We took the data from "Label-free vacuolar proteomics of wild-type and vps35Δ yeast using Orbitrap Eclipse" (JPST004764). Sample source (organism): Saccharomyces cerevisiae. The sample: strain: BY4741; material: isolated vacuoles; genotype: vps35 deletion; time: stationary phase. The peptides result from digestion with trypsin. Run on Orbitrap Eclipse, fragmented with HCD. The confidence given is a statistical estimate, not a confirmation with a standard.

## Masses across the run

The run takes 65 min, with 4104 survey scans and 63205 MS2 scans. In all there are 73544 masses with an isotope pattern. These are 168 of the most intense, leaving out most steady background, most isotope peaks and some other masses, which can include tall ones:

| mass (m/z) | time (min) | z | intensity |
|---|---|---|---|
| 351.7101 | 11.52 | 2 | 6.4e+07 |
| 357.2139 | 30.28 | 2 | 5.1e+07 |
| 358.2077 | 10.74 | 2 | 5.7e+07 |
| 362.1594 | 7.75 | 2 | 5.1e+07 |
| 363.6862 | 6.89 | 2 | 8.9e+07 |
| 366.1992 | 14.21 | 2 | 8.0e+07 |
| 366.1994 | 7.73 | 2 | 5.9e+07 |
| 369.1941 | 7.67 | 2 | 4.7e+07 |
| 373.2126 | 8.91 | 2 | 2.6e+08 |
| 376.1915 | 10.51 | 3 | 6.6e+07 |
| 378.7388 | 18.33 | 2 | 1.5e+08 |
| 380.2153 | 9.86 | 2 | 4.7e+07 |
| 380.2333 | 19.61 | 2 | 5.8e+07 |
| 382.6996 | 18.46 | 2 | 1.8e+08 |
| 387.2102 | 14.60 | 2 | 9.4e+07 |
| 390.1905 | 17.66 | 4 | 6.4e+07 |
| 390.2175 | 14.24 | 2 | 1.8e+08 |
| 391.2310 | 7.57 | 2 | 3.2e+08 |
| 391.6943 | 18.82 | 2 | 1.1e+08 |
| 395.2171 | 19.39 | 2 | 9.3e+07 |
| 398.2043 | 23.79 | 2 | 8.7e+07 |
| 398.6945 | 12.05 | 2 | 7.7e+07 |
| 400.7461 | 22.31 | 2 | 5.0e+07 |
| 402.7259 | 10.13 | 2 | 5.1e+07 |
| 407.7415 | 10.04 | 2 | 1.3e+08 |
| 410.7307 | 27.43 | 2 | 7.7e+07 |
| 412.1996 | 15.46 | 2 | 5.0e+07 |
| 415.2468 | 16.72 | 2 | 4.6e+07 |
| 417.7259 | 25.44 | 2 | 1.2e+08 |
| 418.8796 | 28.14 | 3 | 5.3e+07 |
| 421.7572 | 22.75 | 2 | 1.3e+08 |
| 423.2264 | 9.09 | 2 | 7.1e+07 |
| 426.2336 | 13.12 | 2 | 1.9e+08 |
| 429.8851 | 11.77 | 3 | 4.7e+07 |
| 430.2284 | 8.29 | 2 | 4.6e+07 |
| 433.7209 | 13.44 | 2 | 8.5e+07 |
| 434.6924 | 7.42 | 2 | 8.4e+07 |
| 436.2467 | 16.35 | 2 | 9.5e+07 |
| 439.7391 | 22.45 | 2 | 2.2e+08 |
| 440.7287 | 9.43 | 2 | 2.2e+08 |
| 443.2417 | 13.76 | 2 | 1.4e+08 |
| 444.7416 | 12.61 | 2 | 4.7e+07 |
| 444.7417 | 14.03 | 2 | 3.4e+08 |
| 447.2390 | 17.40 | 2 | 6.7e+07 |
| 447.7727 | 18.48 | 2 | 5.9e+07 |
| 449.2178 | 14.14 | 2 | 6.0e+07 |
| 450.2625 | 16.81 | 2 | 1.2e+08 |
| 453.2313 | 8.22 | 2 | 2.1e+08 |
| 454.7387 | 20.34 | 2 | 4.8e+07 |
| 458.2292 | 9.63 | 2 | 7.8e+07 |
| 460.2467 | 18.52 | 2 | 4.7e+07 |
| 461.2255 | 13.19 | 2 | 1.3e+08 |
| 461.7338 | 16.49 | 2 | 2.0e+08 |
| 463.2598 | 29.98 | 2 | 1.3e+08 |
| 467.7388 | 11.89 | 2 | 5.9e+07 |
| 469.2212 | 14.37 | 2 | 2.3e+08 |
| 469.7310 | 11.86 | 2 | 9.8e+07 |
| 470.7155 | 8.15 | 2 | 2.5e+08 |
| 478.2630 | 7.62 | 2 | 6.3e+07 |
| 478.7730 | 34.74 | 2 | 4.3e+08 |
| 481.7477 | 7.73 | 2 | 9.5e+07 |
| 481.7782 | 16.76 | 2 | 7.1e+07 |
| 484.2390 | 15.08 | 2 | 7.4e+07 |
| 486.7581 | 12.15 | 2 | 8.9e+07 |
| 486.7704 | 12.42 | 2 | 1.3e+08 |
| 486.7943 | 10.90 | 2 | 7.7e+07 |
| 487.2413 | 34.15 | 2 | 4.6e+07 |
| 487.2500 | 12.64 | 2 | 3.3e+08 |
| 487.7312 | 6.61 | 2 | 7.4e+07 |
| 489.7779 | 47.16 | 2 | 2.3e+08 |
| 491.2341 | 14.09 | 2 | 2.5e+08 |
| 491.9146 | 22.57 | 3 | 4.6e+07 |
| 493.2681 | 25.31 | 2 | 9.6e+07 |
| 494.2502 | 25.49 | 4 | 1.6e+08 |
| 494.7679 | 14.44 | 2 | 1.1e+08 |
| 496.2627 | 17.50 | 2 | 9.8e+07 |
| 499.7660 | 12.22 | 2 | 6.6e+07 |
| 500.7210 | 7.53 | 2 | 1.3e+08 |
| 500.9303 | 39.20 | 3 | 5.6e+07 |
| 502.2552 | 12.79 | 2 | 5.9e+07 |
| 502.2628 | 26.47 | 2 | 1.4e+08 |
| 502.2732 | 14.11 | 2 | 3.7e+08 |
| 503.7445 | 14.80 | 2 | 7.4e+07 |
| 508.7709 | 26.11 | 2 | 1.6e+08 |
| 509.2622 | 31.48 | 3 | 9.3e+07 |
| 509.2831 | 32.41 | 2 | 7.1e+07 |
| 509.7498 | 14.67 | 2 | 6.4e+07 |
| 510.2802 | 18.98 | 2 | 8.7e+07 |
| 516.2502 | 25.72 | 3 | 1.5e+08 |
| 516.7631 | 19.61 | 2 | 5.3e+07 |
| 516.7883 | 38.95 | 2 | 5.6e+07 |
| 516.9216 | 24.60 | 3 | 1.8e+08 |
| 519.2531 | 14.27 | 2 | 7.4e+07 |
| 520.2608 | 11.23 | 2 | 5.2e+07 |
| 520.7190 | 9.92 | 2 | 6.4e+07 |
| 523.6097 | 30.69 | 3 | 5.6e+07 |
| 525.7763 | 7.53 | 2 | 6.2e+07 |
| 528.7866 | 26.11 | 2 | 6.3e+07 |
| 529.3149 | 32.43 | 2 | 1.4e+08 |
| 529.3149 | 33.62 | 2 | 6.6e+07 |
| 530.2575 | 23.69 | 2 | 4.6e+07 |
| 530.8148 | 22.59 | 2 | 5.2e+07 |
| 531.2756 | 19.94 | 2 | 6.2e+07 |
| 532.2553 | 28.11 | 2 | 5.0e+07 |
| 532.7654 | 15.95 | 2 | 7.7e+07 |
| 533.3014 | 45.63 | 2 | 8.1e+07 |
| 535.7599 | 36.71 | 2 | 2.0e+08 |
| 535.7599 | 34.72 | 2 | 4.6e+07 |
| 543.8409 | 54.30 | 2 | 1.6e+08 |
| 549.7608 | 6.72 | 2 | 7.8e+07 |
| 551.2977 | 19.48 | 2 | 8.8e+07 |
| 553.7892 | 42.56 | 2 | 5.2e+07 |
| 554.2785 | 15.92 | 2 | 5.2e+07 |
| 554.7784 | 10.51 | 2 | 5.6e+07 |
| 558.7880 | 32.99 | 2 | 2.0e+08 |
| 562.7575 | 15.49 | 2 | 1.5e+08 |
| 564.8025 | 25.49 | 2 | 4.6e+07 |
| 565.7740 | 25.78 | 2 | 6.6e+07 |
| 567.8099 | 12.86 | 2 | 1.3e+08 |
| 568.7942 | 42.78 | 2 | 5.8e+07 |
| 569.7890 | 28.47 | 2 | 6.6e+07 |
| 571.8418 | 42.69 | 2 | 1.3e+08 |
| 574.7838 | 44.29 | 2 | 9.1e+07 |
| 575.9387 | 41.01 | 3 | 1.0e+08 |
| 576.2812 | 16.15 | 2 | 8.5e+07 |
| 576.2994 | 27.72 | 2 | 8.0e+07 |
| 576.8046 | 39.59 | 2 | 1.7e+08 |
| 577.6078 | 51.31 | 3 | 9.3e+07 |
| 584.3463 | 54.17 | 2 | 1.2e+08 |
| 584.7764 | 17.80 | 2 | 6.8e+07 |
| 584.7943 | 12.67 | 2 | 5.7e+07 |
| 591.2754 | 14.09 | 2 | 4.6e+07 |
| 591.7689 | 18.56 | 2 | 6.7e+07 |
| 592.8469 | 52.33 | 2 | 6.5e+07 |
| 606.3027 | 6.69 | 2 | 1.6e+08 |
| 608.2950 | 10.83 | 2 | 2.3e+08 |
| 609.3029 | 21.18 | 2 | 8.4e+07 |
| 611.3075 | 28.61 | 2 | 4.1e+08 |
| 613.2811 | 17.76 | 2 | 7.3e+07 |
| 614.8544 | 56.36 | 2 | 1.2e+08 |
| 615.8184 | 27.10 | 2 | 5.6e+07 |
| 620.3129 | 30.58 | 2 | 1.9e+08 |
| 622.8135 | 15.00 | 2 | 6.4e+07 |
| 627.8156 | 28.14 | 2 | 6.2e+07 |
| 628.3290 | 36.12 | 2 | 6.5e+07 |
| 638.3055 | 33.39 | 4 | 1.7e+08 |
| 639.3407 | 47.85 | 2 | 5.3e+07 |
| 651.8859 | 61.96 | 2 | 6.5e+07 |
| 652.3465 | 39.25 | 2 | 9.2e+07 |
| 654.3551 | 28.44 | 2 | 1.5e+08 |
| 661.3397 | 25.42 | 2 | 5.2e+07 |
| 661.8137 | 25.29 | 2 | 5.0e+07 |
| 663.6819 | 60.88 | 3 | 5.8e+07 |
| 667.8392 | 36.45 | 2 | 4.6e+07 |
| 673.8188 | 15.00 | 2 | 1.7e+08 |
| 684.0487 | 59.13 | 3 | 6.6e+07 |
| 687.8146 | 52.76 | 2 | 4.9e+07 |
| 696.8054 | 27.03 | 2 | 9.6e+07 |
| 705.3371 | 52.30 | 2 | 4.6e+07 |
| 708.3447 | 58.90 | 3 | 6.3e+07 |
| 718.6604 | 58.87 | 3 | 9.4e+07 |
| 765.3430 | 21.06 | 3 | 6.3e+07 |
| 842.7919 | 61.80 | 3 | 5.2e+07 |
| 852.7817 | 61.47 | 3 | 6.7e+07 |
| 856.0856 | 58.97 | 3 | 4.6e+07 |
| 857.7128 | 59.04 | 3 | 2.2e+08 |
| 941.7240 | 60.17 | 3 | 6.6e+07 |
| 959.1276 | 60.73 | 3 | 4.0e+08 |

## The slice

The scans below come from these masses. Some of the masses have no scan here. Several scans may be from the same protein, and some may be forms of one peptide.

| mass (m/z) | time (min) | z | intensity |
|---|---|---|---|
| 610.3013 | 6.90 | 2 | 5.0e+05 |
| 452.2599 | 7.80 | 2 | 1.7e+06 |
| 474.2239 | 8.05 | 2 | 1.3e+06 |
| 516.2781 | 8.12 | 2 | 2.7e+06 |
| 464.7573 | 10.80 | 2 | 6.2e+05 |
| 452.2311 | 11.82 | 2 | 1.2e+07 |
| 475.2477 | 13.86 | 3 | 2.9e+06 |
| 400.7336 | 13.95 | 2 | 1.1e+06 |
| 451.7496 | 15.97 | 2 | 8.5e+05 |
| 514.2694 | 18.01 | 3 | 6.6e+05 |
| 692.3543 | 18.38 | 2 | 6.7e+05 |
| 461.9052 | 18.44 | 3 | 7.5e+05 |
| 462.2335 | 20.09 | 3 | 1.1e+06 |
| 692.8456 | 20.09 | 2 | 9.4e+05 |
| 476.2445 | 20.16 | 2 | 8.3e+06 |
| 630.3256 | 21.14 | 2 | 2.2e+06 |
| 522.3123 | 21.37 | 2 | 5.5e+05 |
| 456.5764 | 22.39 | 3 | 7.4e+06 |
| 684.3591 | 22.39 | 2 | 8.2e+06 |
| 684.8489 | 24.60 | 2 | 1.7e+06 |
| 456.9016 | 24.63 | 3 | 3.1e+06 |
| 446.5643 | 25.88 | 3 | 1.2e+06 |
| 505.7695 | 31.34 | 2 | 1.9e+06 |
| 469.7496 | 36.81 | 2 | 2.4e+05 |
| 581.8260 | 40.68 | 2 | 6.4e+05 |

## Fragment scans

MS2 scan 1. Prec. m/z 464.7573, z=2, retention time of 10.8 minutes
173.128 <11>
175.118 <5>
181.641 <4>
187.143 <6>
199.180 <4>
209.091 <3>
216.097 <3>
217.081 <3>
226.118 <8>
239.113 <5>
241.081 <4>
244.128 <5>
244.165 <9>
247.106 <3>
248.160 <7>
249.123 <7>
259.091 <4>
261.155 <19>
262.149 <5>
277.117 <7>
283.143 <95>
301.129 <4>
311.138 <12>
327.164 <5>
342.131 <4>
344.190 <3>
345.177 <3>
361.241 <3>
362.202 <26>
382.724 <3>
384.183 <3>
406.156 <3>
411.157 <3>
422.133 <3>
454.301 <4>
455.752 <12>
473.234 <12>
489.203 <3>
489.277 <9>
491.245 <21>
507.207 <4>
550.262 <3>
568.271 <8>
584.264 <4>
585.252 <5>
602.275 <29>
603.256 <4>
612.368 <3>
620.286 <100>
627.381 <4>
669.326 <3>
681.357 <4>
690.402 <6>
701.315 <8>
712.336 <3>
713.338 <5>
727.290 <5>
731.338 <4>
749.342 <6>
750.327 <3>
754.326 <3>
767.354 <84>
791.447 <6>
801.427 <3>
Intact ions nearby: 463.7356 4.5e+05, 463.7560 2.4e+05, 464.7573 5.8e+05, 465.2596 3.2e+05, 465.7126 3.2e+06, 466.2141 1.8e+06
Peptide call: HTSLELTK
Estimated confidence: 35%
Also possible: none of these, probability 65%
Source protein: Isoleucine--tRNA ligase, cytoplasmic (ILS1, P09436), if the peptide is right
Identified fragments: {"b2": 239.113, "y2": 248.160, "y3": 361.241, "p-H2O(2+)": 455.752, "b5-H2O": 550.262, "b5": 568.271, "b6": 681.357, "y6": 690.402, "y7": 791.447}

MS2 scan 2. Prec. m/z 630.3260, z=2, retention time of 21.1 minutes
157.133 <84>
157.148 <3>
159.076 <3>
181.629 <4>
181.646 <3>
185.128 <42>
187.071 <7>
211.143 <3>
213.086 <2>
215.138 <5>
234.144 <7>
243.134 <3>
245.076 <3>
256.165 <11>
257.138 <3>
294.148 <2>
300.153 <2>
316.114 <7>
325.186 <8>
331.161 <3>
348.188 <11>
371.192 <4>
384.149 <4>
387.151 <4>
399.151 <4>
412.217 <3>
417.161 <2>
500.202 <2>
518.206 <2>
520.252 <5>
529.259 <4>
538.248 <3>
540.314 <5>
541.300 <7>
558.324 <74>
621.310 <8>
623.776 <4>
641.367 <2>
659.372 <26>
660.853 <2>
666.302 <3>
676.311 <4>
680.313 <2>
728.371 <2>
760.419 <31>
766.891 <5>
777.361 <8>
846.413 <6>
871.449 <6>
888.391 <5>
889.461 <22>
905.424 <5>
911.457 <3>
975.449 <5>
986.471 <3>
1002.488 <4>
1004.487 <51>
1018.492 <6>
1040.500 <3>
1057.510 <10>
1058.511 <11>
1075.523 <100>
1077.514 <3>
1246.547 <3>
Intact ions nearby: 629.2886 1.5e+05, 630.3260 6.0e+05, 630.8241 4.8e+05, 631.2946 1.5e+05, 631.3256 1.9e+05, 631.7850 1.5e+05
Peptide call: AIADETTPLNSK
Estimated confidence: 99%
Also possible: -
Source protein: Iron transporter SMF3 (SMF3, Q12078)
Identified fragments: {"a2": 157.133, "AD-CO internal": 159.076, "b2": 185.128, "AD internal": 187.071, "PL internal": 211.143, "y2": 234.144, "DE internal": 245.076, "b3": 256.165, "IAD internal": 300.153, "ADE internal": 316.114, "PLN internal": 325.186, "y3-NH3": 331.161, "y3": 348.188, "b4": 371.192, "PLNS internal": 412.217, "ADET internal": 417.161, "y10-H2O(2+)": 529.259, "y5-H2O": 540.314, "y5-NH3": 541.300, "y5": 558.324, "y6-H2O": 641.367, "y6": 659.372, "y7": 760.419, "y8-H2O": 871.449, "y8": 889.461, "y9-H2O": 986.471, "y9": 1004.487, "y10-H2O": 1057.510, "y10-H2O isotope": 1058.511, "y10": 1075.523}

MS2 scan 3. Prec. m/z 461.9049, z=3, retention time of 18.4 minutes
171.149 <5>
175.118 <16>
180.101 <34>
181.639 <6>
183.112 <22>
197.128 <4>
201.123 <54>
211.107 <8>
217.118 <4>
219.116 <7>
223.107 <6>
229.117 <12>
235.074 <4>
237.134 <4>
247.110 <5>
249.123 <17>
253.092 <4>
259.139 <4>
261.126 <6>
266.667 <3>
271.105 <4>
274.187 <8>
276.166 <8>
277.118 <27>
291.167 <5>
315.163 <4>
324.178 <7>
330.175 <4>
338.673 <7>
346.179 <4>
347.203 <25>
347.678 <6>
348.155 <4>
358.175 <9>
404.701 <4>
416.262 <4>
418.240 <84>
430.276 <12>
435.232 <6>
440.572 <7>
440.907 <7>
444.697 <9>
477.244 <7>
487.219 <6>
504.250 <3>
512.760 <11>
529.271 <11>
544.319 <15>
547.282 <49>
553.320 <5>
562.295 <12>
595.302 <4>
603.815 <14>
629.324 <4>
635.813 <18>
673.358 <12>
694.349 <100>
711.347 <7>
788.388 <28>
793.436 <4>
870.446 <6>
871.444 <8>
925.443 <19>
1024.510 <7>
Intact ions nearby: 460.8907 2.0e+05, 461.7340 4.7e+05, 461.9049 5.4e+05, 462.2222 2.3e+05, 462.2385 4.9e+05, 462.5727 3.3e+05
Peptide call: LM[+15.9949]VVHDENGVVR
Estimated confidence: 99%
Also possible: -
Source protein: Iron transporter SMF3 (SMF3, Q12078)
Identified fragments: {"y1": 175.118, "b2-CH4SO": 197.128, "b2": 261.126, "y2": 274.187, "M[+15.9949]VV internal": 346.179, "y4": 430.276, "p-CH4SO(3+)": 440.572, "p-CH4SO(3+) isotope": 440.907, "y9-NH3(2+)": 504.250, "y9(2+)": 512.760, "y5": 544.319, "y10(2+)": 562.295, "y11-CH4SO(2+)": 603.815, "y11(2+)": 635.813, "y6": 673.358, "b6": 711.347, "y7": 788.388, "y8": 925.443, "y9": 1024.510}
Probable second peptide in the scan: EVFEAATR, charge 2, m/z 461.73; its peaks: b2 229.117, y2 276.166, y3 347.203, y4 418.240, y5 547.282, y6 694.349

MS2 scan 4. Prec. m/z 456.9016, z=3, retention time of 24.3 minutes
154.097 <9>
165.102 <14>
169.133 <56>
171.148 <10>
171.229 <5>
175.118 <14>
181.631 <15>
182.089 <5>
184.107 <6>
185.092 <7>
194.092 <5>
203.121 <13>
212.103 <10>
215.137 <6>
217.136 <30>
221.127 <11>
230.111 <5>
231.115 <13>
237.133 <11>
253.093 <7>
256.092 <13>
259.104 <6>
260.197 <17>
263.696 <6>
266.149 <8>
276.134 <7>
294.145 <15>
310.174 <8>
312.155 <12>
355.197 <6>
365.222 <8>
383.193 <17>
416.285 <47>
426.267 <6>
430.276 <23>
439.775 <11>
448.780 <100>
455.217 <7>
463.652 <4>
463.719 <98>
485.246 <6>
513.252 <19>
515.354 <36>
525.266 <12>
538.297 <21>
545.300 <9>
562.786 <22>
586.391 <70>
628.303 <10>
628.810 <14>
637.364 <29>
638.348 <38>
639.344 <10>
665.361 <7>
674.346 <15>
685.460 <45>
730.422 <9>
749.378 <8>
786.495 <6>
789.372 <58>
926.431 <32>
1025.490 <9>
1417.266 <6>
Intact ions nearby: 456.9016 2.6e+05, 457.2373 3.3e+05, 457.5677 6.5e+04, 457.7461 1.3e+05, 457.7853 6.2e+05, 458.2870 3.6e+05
Compared with scan 3, the neutral mass is about 15.01 Da lighter. The peaks in common include scan 3's y1 and y4. Shifted by that mass, divided by the ion's charge: scan 3's y11(2+) to 628.303.
Peptide call: LMVVHDEN[+0.9840]GVVR
Estimated confidence: 99%
Also possible: -
Source protein: Iron transporter SMF3 (SMF3, Q12078)
Identified fragments: {"y1": 175.118, "a2": 217.136, "y4": 430.276, "y8(2+)": 463.719, "y9(2+)": 513.252, "y5": 545.300, "y10(2+)": 562.786, "y11(2+)": 628.303, "y11(2+) isotope": 628.810, "y6": 674.346, "y7": 789.372, "y8": 926.431, "y9": 1025.490}

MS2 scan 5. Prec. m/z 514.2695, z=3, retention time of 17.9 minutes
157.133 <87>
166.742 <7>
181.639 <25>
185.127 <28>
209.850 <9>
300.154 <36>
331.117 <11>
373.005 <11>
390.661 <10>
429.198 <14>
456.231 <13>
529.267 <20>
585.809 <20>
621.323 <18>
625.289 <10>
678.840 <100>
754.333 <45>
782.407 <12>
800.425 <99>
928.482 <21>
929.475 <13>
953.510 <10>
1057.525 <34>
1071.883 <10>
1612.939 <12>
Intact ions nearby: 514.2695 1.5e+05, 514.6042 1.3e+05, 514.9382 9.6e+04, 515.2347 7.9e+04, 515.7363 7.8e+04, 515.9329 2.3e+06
Peptide call: IADETTPLNSKHSK
Estimated confidence: 75%
Also possible: none of these, probability 25%
Source protein: Iron transporter SMF3 (SMF3, Q12078), if the peptide is right
Identified fragments: {"a2": 157.133, "b2": 185.127, "b3": 300.154, "b4": 429.198, "b11(2+)": 585.809, "y11(2+)": 621.323, "y12(2+)": 678.840}

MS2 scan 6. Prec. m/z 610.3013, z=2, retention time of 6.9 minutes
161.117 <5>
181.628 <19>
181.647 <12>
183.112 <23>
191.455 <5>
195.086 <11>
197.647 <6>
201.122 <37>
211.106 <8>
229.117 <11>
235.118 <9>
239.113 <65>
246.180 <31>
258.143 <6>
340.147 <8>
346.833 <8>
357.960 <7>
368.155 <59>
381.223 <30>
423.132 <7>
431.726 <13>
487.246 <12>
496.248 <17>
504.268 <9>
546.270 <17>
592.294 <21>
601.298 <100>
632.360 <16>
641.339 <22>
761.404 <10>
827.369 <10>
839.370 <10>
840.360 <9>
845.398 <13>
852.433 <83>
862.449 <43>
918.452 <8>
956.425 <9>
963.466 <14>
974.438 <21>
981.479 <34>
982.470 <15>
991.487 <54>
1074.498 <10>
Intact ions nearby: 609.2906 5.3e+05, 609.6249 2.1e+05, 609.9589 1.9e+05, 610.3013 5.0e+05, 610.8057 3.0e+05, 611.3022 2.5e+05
Peptide call: EVETEKEEVK
Estimated confidence: 90%
Also possible: -
Source protein: H/ACA ribonucleoprotein complex subunit CBF5 (CBF5, P33322)
Identified fragments: {"a2": 201.122, "b2-H2O": 211.106, "b2": 229.117, "y2": 246.180, "EK internal": 258.143, "b3-H2O": 340.147, "y7(2+)": 431.726, "y4-NH3": 487.246, "y8(2+)": 496.248, "y4": 504.268, "p-H2O(2+)": 601.298, "y5": 632.360, "y6": 761.404, "b7-H2O": 827.369, "b7": 845.398, "y7": 862.449, "b8-H2O": 956.425, "b8": 974.438, "y8": 991.487}

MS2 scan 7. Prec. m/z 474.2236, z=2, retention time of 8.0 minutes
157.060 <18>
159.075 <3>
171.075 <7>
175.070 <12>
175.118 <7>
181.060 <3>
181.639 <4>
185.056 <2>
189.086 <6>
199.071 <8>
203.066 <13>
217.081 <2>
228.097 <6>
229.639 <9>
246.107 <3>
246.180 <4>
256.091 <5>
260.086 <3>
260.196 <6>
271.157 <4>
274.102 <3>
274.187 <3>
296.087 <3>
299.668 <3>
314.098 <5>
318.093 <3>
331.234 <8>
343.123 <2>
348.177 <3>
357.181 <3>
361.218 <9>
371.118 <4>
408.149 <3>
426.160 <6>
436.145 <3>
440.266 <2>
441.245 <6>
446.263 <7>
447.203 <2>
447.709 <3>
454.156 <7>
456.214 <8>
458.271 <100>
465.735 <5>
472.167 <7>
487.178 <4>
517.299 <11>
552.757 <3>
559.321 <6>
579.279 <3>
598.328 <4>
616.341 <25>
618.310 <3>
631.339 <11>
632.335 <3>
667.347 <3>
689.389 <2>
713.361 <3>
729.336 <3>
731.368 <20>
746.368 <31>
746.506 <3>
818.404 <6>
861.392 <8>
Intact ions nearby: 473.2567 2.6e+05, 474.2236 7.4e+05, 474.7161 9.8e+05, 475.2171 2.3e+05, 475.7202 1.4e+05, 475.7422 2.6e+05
Peptide call: ESDGTPSVR
Estimated confidence: 99%
Also possible: -
Source protein: Vacuolar morphogenesis protein 7 (VAM7, P32912)
Identified fragments: {"GT internal": 159.075, "y1": 175.118, "a2": 189.086, "b2-H2O": 199.071, "b2": 217.081, "y4(2+)": 229.639, "DGT-H2O internal": 256.091, "SDG internal": 260.086, "y5-H2O(2+)": 271.157, "DGT internal": 274.102, "y2": 274.187, "y6-H2O(2+)": 299.668, "b3-H2O": 314.098, "y7-H2O(2+)": 357.181, "y3": 361.218, "b4-H2O": 371.118, "y4-H2O": 440.266, "y4-NH3": 441.245, "y4": 458.271, "b5-H2O": 472.167, "y5": 559.321, "y6-H2O": 598.328, "y6": 616.341, "y7-H2O": 713.361, "y7": 731.368, "y8": 818.404}
Probable second peptide in the scan: SDDNADALK, charge 2, m/z 474.72; its peaks: b2 203.066, y2 260.196, b3 318.093, y3 331.234, y4 446.263, y5 517.299, y6 631.339, y7 746.368, y8 861.392

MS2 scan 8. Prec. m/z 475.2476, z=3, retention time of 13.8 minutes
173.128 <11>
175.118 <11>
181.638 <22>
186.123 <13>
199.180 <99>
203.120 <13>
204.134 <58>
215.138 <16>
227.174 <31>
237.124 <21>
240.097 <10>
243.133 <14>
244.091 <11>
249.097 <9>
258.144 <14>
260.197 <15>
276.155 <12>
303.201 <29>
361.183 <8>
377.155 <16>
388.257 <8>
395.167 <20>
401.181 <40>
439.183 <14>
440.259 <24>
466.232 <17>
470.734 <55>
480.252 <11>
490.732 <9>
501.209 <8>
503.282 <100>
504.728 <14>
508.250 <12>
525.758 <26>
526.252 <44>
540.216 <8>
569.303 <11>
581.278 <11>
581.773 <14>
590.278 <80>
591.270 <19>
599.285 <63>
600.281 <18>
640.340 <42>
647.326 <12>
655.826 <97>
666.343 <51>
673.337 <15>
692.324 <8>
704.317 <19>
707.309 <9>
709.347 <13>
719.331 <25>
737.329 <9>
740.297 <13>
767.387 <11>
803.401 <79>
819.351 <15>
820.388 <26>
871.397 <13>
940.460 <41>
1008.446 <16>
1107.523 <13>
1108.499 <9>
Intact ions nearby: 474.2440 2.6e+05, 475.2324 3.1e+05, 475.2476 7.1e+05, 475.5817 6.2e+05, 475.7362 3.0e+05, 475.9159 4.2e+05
Peptide call: LLEQHYAEHVGK
Estimated confidence: 99%
Also possible: -
Source protein: Nucleoside diphosphate kinase (YNK1, P36010)
Identified fragments: {"y2-H2O": 186.123, "a2": 199.180, "y2": 204.134, "LE-CO internal": 215.138, "b2": 227.174, "LE internal": 243.133, "y3": 303.201, "EQH-H2O internal": 377.155, "EQH internal": 395.167, "y4": 440.259, "y8(2+)": 470.734, "HYAE internal": 501.209, "LEQH internal": 508.250, "y9-H2O(2+)": 525.758, "y9-NH3(2+)": 526.252, "y5": 569.303, "y10-H2O(2+)": 590.278, "y10(2+)": 599.285, "y6": 640.340, "y11(2+)": 655.826, "y7": 803.401, "y8": 940.460}

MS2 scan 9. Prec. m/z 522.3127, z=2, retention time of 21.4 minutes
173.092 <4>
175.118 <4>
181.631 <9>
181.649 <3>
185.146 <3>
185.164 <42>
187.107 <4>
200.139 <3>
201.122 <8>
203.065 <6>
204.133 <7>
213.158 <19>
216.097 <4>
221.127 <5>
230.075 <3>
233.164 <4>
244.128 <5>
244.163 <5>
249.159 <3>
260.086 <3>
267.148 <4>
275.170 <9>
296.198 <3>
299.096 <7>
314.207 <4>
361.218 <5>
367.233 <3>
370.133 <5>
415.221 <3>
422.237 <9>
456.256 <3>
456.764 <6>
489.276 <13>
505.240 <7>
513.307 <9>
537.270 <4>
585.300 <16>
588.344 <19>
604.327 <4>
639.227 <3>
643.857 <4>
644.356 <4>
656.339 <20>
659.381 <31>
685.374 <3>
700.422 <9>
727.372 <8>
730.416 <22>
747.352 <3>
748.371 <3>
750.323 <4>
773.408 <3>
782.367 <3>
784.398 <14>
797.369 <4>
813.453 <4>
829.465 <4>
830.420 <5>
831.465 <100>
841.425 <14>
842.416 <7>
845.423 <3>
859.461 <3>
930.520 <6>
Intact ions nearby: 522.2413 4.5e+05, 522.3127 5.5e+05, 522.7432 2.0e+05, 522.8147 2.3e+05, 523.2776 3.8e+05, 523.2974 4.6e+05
Peptide call: LVTAAVQSVR
Estimated confidence: 99%
Also possible: -
Source protein: Transcription factor VHR1 (VHR1, P40522) (or a close relative)
Identified fragments: {"TA internal": 173.092, "y1": 175.118, "a2": 185.164, "SV internal": 187.107, "VT internal": 201.122, "b2": 213.158, "QS internal": 216.097, "TAA internal": 244.128, "b3-H2O": 296.198, "b3": 314.207, "y3": 361.218, "b4-H2O": 367.233, "y9-H2O(2+)": 456.764, "y4": 489.276, "p-H2O(2+)": 513.307, "y5": 588.344, "y6": 659.381, "y7": 730.416, "y8-H2O": 813.453, "y8": 831.465}

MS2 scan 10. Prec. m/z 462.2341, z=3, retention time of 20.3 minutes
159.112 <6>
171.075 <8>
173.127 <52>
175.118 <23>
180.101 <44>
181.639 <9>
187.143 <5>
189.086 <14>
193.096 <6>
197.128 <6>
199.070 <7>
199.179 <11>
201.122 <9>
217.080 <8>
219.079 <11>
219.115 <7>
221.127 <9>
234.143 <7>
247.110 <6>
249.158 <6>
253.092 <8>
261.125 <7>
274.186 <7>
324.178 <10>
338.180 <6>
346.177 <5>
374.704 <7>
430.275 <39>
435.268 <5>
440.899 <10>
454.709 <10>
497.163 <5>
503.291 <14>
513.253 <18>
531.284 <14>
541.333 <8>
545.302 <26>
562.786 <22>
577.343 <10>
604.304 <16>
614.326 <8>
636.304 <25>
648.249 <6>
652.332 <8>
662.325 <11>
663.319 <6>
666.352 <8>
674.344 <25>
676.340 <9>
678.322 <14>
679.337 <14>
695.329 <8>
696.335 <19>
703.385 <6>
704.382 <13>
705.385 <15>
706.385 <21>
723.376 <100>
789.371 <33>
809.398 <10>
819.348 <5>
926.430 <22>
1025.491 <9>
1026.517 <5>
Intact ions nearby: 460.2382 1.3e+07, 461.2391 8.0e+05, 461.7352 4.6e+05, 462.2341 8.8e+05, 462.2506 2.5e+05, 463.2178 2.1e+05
Compared with scan 3, this peptide measures about 0.99 Da heavier. Shared peaks include scan 3's b2, y1, y2 and y4. Shifted by that mass: scan 3's y5 to 545.302, y6 to 674.344, y7 to 789.371, y8 to 926.430, y9 to 1025.491.
Peptide call: LM[+15.9949]VVHDEN[+0.9840]GVVR
Estimated confidence: 99%
Also possible: -
Source protein: Iron transporter SMF3 (SMF3, Q12078)
Identified fragments: {"y1": 175.118, "b2-CH4SO": 197.128, "b2": 261.125, "y2": 274.186, "M[+15.9949]VV internal": 346.177, "y4": 430.275, "p-CH4SO(3+)": 440.899, "y8-H2O(2+)": 454.709, "HDEN[+0.9840] internal": 497.163, "y9(2+)": 513.253, "y5": 545.302, "y10(2+)": 562.786, "y11-CH4SO(2+)": 604.304, "y11(2+)": 636.304, "y6": 674.344, "y7": 789.371, "y8": 926.430, "y9": 1025.491}

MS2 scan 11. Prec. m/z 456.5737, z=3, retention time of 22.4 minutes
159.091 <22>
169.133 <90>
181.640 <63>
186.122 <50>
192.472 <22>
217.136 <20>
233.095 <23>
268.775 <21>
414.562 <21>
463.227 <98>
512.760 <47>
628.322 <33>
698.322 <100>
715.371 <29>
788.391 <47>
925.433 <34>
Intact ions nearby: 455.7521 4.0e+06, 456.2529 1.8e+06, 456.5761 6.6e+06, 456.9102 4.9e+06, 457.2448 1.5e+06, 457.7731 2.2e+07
Compared with scan 4, the neutral mass is about 0.98 Da lighter. Moved by the same mass, divided by the ion's charge: scan 4's y7 to 788.391, y8 to 925.433, y8(2+) to 463.227, y9(2+) to 512.760.
Peptide call: LMVVHDENGVVR
Estimated confidence: 90%
Also possible: -
Source protein: Iron transporter SMF3 (SMF3, Q12078)
Identified fragments: {"a2": 217.136, "y8(2+)": 463.227, "y9(2+)": 512.760, "y7": 788.391, "y8": 925.433}

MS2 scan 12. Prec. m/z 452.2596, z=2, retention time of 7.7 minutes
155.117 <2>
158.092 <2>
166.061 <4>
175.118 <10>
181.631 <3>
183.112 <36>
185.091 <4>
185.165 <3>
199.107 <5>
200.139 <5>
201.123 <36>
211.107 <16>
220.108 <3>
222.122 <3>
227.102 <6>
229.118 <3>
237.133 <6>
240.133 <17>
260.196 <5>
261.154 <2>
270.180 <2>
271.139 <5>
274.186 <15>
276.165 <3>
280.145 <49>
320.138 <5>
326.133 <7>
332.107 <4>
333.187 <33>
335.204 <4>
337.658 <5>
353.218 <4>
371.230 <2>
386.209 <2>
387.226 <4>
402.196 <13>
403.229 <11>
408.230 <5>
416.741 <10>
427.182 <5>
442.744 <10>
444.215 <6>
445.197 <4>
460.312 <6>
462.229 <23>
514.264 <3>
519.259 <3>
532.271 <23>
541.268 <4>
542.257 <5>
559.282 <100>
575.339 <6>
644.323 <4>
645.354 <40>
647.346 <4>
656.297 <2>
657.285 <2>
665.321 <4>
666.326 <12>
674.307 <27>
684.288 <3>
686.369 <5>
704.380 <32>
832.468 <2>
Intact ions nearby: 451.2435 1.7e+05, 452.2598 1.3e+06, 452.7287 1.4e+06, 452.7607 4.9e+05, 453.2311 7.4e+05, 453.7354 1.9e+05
Peptide call: AKEDSLIK
Estimated confidence: 99%
Also possible: -
Source protein: H/ACA ribonucleoprotein complex subunit CBF5 (CBF5, P33322)
Identified fragments: {"b2-NH3": 183.112, "b2": 200.139, "y2": 260.196, "y7-NH3(2+)": 408.230, "y7(2+)": 416.741, "b4-NH3": 427.182, "y4": 460.312, "y5": 575.339, "b6": 644.323, "y6-H2O": 686.369, "y6": 704.380, "y7": 832.468}
Probable second peptide in the scan: EVDPEGTR, charge 2, m/z 451.71; its peaks: y1 175.118, b2 229.118, y2 276.165, y3 333.187, y4 462.229, y5 559.282, y6 674.307

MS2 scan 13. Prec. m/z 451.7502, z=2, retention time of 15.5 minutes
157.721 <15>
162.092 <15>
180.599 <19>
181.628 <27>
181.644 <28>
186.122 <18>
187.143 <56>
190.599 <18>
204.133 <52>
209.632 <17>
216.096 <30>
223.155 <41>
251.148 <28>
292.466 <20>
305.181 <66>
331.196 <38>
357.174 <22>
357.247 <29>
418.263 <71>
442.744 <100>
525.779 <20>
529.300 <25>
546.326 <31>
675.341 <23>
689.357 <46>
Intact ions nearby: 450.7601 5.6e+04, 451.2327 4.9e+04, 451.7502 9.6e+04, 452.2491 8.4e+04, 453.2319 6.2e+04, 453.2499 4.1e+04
Peptide call: QDLQLTGK
Estimated confidence: 98%
Also possible: -
Source protein: 2-deoxyglucose-6-phosphate phosphatase 1 (DOG1, P38774) (or a close relative)
Identified fragments: {"y2-H2O": 186.122, "y2": 204.133, "a2": 216.096, "y3": 305.181, "b3": 357.174, "y4": 418.263, "p-H2O(2+)": 442.744, "y5-NH3": 529.300, "y5": 546.326}

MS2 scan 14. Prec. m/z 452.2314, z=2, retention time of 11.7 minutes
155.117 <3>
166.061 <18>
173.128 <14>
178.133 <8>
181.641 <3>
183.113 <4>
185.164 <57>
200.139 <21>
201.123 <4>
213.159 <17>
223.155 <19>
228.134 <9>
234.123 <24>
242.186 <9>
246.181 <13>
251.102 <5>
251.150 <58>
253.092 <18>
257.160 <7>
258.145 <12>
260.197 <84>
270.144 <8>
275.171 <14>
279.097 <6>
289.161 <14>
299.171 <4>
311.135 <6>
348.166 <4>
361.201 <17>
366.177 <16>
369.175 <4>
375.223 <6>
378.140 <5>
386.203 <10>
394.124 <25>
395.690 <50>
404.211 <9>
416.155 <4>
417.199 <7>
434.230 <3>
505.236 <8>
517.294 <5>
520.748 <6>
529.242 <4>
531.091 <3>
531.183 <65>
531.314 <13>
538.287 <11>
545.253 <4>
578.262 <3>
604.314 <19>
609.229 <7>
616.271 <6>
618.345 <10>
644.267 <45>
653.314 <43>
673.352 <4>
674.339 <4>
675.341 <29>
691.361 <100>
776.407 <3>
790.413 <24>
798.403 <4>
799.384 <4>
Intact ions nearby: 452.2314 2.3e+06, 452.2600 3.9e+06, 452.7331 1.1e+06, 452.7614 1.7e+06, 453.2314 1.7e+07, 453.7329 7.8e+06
Peptide call: LHDYDLK
Estimated confidence: 99%
Also possible: -
Source protein: Iron transporter SMF3 (SMF3, Q12078)
Identified fragments: {"a2": 223.155, "y2-H2O": 242.186, "b2": 251.150, "y2": 260.197, "b3-H2O": 348.166, "b3": 366.177, "y3": 375.223, "DYD internal": 394.124, "y6(2+)": 395.690, "HDY internal": 416.155, "b4": 529.242, "HDYD internal": 531.183, "y4": 538.287, "a5": 616.271, "b5": 644.267, "y5": 653.314}

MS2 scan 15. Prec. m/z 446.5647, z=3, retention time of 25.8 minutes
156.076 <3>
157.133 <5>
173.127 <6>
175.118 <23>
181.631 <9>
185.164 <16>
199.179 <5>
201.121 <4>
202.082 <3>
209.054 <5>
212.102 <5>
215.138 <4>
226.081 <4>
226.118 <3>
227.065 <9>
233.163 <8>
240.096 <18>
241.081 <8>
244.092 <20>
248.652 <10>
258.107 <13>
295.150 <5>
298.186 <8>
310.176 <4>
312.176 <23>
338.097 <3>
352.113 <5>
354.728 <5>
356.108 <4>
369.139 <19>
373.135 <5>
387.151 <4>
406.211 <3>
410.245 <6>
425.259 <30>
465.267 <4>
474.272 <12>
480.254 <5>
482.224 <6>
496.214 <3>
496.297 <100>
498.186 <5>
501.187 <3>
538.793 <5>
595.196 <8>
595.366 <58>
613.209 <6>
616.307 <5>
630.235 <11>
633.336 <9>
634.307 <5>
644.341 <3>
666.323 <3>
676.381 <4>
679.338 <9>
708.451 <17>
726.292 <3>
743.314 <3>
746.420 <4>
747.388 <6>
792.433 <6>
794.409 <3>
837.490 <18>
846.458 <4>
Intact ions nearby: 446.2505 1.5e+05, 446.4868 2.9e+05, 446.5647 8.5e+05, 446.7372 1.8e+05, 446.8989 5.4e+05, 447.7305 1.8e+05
Peptide call: DQEQELVALHR
Estimated confidence: 99%
Also possible: -
Source protein: Vacuolar morphogenesis protein 7 (VAM7, P32912)
Identified fragments: {"y1": 175.118, "b2-H2O": 226.081, "b2-NH3": 227.065, "QE-H2O internal": 240.096, "b2": 244.092, "y4(2+)": 248.652, "QE internal": 258.107, "y2-NH3": 295.150, "y5(2+)": 298.186, "y2": 312.176, "y6(2+)": 354.728, "b3-NH3": 356.108, "EQE-H2O internal": 369.139, "b3": 373.135, "EQE internal": 387.151, "y7-H2O(2+)": 410.245, "y3": 425.259, "y8-H2O(2+)": 474.272, "y4": 496.297, "b4": 501.187, "y9-H2O(2+)": 538.793, "y5": 595.366, "b5-NH3": 613.209, "b5": 630.235, "y6": 708.451, "b6-NH3": 726.292, "b6": 743.314, "y7": 837.490}

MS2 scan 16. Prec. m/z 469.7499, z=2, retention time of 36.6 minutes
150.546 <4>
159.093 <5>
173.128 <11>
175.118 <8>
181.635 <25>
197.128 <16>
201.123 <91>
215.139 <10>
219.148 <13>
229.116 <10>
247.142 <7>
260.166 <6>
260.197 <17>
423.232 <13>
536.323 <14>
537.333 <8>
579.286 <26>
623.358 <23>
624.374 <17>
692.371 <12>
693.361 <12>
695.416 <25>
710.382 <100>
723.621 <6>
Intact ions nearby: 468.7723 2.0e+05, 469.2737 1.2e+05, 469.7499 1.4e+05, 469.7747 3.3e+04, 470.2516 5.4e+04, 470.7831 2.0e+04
Peptide call: DISSITFR
Estimated confidence: 99%
Also possible: -
Source protein: Actin-like protein ARP6 (ARP6, Q12509)
Identified fragments: {"y1": 175.118, "IT-H2O internal": 197.128, "a2": 201.123, "IT internal": 215.139, "b2": 229.116, "y3": 423.232, "y4": 536.323, "y5": 623.358, "y6-H2O": 692.371, "y6-NH3": 693.361, "y6": 710.382}

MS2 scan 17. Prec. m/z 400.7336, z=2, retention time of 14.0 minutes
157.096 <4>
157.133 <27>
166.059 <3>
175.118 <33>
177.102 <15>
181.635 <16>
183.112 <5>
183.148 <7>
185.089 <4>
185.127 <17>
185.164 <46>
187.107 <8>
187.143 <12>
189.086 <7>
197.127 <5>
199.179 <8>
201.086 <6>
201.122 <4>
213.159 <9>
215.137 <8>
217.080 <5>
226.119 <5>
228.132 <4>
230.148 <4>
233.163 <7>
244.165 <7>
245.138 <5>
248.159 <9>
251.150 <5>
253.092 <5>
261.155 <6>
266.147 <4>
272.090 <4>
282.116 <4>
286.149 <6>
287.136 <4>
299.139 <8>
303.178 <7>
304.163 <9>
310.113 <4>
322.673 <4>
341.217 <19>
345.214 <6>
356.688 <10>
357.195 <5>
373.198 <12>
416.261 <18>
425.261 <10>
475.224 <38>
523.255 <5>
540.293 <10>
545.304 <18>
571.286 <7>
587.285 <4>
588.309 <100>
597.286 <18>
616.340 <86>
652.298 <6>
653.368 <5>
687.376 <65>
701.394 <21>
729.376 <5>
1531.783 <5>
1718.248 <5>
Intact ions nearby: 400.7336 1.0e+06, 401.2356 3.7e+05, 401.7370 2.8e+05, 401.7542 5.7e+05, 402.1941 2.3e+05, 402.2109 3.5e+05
Peptide call: LAAELQR
Estimated confidence: 98%
Also possible: -
Source protein: Actin-like protein ARP6 (ARP6, Q12509)
Identified fragments: {"a2": 157.133, "y1": 175.118, "b2": 185.127, "y2-NH3": 286.149, "y2": 303.178, "y3": 416.261, "y4": 545.304, "y5": 616.340, "y6": 687.376}

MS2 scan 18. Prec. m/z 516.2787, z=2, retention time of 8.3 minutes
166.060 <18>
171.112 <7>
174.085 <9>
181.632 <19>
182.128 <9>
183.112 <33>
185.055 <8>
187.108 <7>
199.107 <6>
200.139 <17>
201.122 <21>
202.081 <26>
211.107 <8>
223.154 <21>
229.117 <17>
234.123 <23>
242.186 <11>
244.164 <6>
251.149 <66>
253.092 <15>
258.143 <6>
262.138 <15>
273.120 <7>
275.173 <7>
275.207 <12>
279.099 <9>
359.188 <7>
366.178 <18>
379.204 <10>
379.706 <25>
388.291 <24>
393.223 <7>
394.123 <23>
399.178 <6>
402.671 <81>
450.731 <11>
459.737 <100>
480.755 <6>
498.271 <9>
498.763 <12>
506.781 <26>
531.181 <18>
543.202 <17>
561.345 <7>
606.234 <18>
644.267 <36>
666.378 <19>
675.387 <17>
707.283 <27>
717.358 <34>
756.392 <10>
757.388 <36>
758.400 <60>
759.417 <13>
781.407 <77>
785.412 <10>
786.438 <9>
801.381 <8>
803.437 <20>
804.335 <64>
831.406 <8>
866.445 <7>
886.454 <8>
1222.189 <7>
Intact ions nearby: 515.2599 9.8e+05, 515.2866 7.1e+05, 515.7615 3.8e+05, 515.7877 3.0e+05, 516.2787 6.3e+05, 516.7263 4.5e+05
Relative to scan 14, this peptide measures about 128.09 Da heavier. Shared peaks include that scan's b2, b3 and b5. Moved by the same mass, divided by the ion's charge: that scan's y2 to 388.291 (y3 here), y4 to 666.378 (y5 here), y5 to 781.407 (y6 here), y6(2+) to 459.737 (y7(2+) here).
Peptide call: LHDYDLKK
Estimated confidence: 99%
Also possible: -
Source protein: Iron transporter SMF3 (SMF3, Q12078)
Identified fragments: {"a2": 223.154, "b2": 251.149, "y2": 275.207, "b3": 366.178, "y3": 388.291, "DYD internal": 394.123, "y7-H2O(2+)": 450.731, "y7(2+)": 459.737, "HDYD internal": 531.181, "b5": 644.267, "y5": 666.378, "y6": 781.407}

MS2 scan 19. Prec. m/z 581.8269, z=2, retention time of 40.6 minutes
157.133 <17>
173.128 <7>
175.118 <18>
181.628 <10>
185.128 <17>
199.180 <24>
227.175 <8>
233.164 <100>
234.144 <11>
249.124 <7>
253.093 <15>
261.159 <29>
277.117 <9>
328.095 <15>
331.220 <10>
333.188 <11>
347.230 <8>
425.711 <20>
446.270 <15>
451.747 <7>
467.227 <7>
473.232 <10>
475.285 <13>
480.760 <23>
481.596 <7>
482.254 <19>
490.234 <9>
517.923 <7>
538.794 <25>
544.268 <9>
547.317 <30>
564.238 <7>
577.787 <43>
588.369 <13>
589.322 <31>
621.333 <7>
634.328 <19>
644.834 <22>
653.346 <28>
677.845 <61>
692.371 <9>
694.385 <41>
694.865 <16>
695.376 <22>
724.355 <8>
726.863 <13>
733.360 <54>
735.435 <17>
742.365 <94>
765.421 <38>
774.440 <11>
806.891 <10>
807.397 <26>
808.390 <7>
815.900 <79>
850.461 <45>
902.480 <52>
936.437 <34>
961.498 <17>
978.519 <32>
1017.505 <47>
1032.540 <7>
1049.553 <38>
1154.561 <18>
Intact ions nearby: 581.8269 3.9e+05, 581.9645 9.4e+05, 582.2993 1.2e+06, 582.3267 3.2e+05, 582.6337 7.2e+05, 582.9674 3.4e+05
Peptide call: IAQDFLQLSK
Estimated confidence: 99%
Also possible: -
Source protein: Vacuolar morphogenesis protein 7 (VAM7, P32912)
Identified fragments: {"a2": 157.133, "b2": 185.128, "y2": 234.144, "y3": 347.230, "y4": 475.285, "y8-H2O(2+)": 480.760, "y5": 588.369, "y6": 735.435, "y7": 850.461, "y8-NH3": 961.498, "y8": 978.519, "y9-NH3": 1032.540, "y9": 1049.553}

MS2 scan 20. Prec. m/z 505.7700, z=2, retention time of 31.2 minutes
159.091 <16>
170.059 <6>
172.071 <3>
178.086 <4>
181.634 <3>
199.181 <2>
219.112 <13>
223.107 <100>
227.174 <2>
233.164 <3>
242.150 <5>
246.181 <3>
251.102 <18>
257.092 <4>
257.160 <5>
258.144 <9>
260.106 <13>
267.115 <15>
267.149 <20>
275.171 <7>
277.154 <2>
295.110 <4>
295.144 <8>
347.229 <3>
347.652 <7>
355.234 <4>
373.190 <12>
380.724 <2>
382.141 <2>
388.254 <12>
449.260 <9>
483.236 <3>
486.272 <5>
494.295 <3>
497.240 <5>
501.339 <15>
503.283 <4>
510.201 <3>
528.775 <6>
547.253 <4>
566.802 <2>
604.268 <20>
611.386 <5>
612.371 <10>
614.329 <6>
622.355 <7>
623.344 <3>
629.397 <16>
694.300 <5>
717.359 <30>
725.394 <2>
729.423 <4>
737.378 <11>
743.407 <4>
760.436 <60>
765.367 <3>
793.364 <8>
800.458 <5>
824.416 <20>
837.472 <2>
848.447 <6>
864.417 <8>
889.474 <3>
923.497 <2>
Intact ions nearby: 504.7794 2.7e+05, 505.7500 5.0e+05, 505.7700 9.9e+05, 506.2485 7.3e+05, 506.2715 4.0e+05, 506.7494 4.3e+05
Peptide call: SYMQILQK
Estimated confidence: 99%
Also possible: -
Source protein: Iron transporter SMF3 (SMF3, Q12078)
Identified fragments: {"IL-CO internal": 199.181, "a2": 223.107, "IL internal": 227.174, "QI internal": 242.150, "b2": 251.102, "y2-H2O": 257.160, "y2-NH3": 258.144, "MQ internal": 260.106, "YM-CO internal": 267.115, "y2": 275.171, "YM internal": 295.110, "QIL internal": 355.234, "MQI internal": 373.190, "y6(2+)": 380.724, "b3": 382.141, "y3": 388.254, "MQIL internal": 486.272, "y4": 501.339, "b4": 510.201, "y5-NH3": 612.371, "y5": 629.397, "y6-NH3": 743.407, "y6": 760.436, "y7": 923.497}

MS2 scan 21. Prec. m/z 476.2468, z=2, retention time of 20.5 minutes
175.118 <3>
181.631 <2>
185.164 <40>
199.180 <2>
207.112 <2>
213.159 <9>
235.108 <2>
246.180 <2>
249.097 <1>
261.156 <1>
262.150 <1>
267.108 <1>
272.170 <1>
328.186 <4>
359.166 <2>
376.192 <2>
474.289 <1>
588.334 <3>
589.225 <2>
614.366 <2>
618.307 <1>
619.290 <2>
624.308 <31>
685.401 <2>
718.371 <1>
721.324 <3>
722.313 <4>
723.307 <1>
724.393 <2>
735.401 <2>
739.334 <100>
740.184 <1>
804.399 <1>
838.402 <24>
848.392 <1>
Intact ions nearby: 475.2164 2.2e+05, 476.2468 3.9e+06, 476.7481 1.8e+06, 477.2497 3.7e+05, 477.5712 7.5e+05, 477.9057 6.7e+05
Peptide call: IVDFTNSR
Estimated confidence: 99%
Also possible: -
Source protein: Iron transporter SMF3 (SMF3, Q12078)
Identified fragments: {"y1": 175.118, "a2": 185.164, "b2": 213.159, "y2": 262.150, "b3": 328.186, "y3-NH3": 359.166, "y3": 376.192, "y5": 624.308, "y6-H2O": 721.324, "y6-NH3": 722.313, "y6": 739.334, "y7": 838.402}

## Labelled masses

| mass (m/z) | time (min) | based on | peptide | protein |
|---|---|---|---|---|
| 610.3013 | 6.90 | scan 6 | EVETEKEEVK | CBF5 |
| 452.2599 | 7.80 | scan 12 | AKEDSLIK | CBF5 |
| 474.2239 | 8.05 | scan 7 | ESDGTPSVR | VAM7 |
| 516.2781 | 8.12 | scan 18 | LHDYDLKK | SMF3 |
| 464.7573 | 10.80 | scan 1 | HTSLELTK (only a guess) | ILS1, if the peptide is right |
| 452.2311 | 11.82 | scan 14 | LHDYDLK | SMF3 |
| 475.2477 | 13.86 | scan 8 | LLEQHYAEHVGK | YNK1 |
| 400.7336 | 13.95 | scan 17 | LAAELQR | ARP6 |
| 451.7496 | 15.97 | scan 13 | QDLQLTGK | DOG1 (or a close relative) |
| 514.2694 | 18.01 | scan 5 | IADETTPLNSKHSK (uncertain) | SMF3, if the peptide is right |
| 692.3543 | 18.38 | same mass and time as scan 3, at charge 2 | LM[+15.9949]VVHDENGVVR | SMF3 |
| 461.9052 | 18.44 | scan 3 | LM[+15.9949]VVHDENGVVR | SMF3 |
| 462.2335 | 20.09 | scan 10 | LM[+15.9949]VVHDEN[+0.9840]GVVR | SMF3 |
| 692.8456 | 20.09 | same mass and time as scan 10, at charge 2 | LM[+15.9949]VVHDEN[+0.9840]GVVR | SMF3 |
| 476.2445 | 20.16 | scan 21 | IVDFTNSR | SMF3 |
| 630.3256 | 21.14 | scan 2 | AIADETTPLNSK | SMF3 |
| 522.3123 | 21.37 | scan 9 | LVTAAVQSVR | VHR1 (or a close relative) |
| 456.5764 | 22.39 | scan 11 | LMVVHDENGVVR | SMF3 |
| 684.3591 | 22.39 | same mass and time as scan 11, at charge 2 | LMVVHDENGVVR | SMF3 |
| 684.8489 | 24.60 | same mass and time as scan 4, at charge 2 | LMVVHDEN[+0.9840]GVVR | SMF3 |
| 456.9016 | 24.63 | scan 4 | LMVVHDEN[+0.9840]GVVR | SMF3 |
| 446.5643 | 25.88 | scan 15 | DQEQELVALHR | VAM7 |
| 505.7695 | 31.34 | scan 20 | SYMQILQK | SMF3 |
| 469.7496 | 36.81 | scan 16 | DISSITFR | ARP6 |
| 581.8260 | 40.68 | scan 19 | IAQDFLQLSK | VAM7 |

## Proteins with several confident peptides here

- Scans 2, 3, 4, 10, 11, 14, 18, 20 and 21: 6 peptides of Iron transporter SMF3 (SMF3, Q12078). These scans cover residues 3-10, 226-233, 401-412, 419-430 and 434-441 of its 473 residues. Scan 5 may belong here too.
- Scans 6 and 12: 2 peptides of H/ACA ribonucleoprotein complex subunit CBF5 (CBF5, P33322). These scans cover residues 412-429 of its 483 residues.
- Scans 7, 15 and 19: 3 peptides of Vacuolar morphogenesis protein 7 (VAM7, P32912). These scans cover residues 113-122, 156-164 and 255-265 of its 316 residues.
- Scans 16 and 17: 2 peptides of Actin-like protein ARP6 (ARP6, Q12509). These scans cover residues 51-58 and 369-375 of its 438 residues.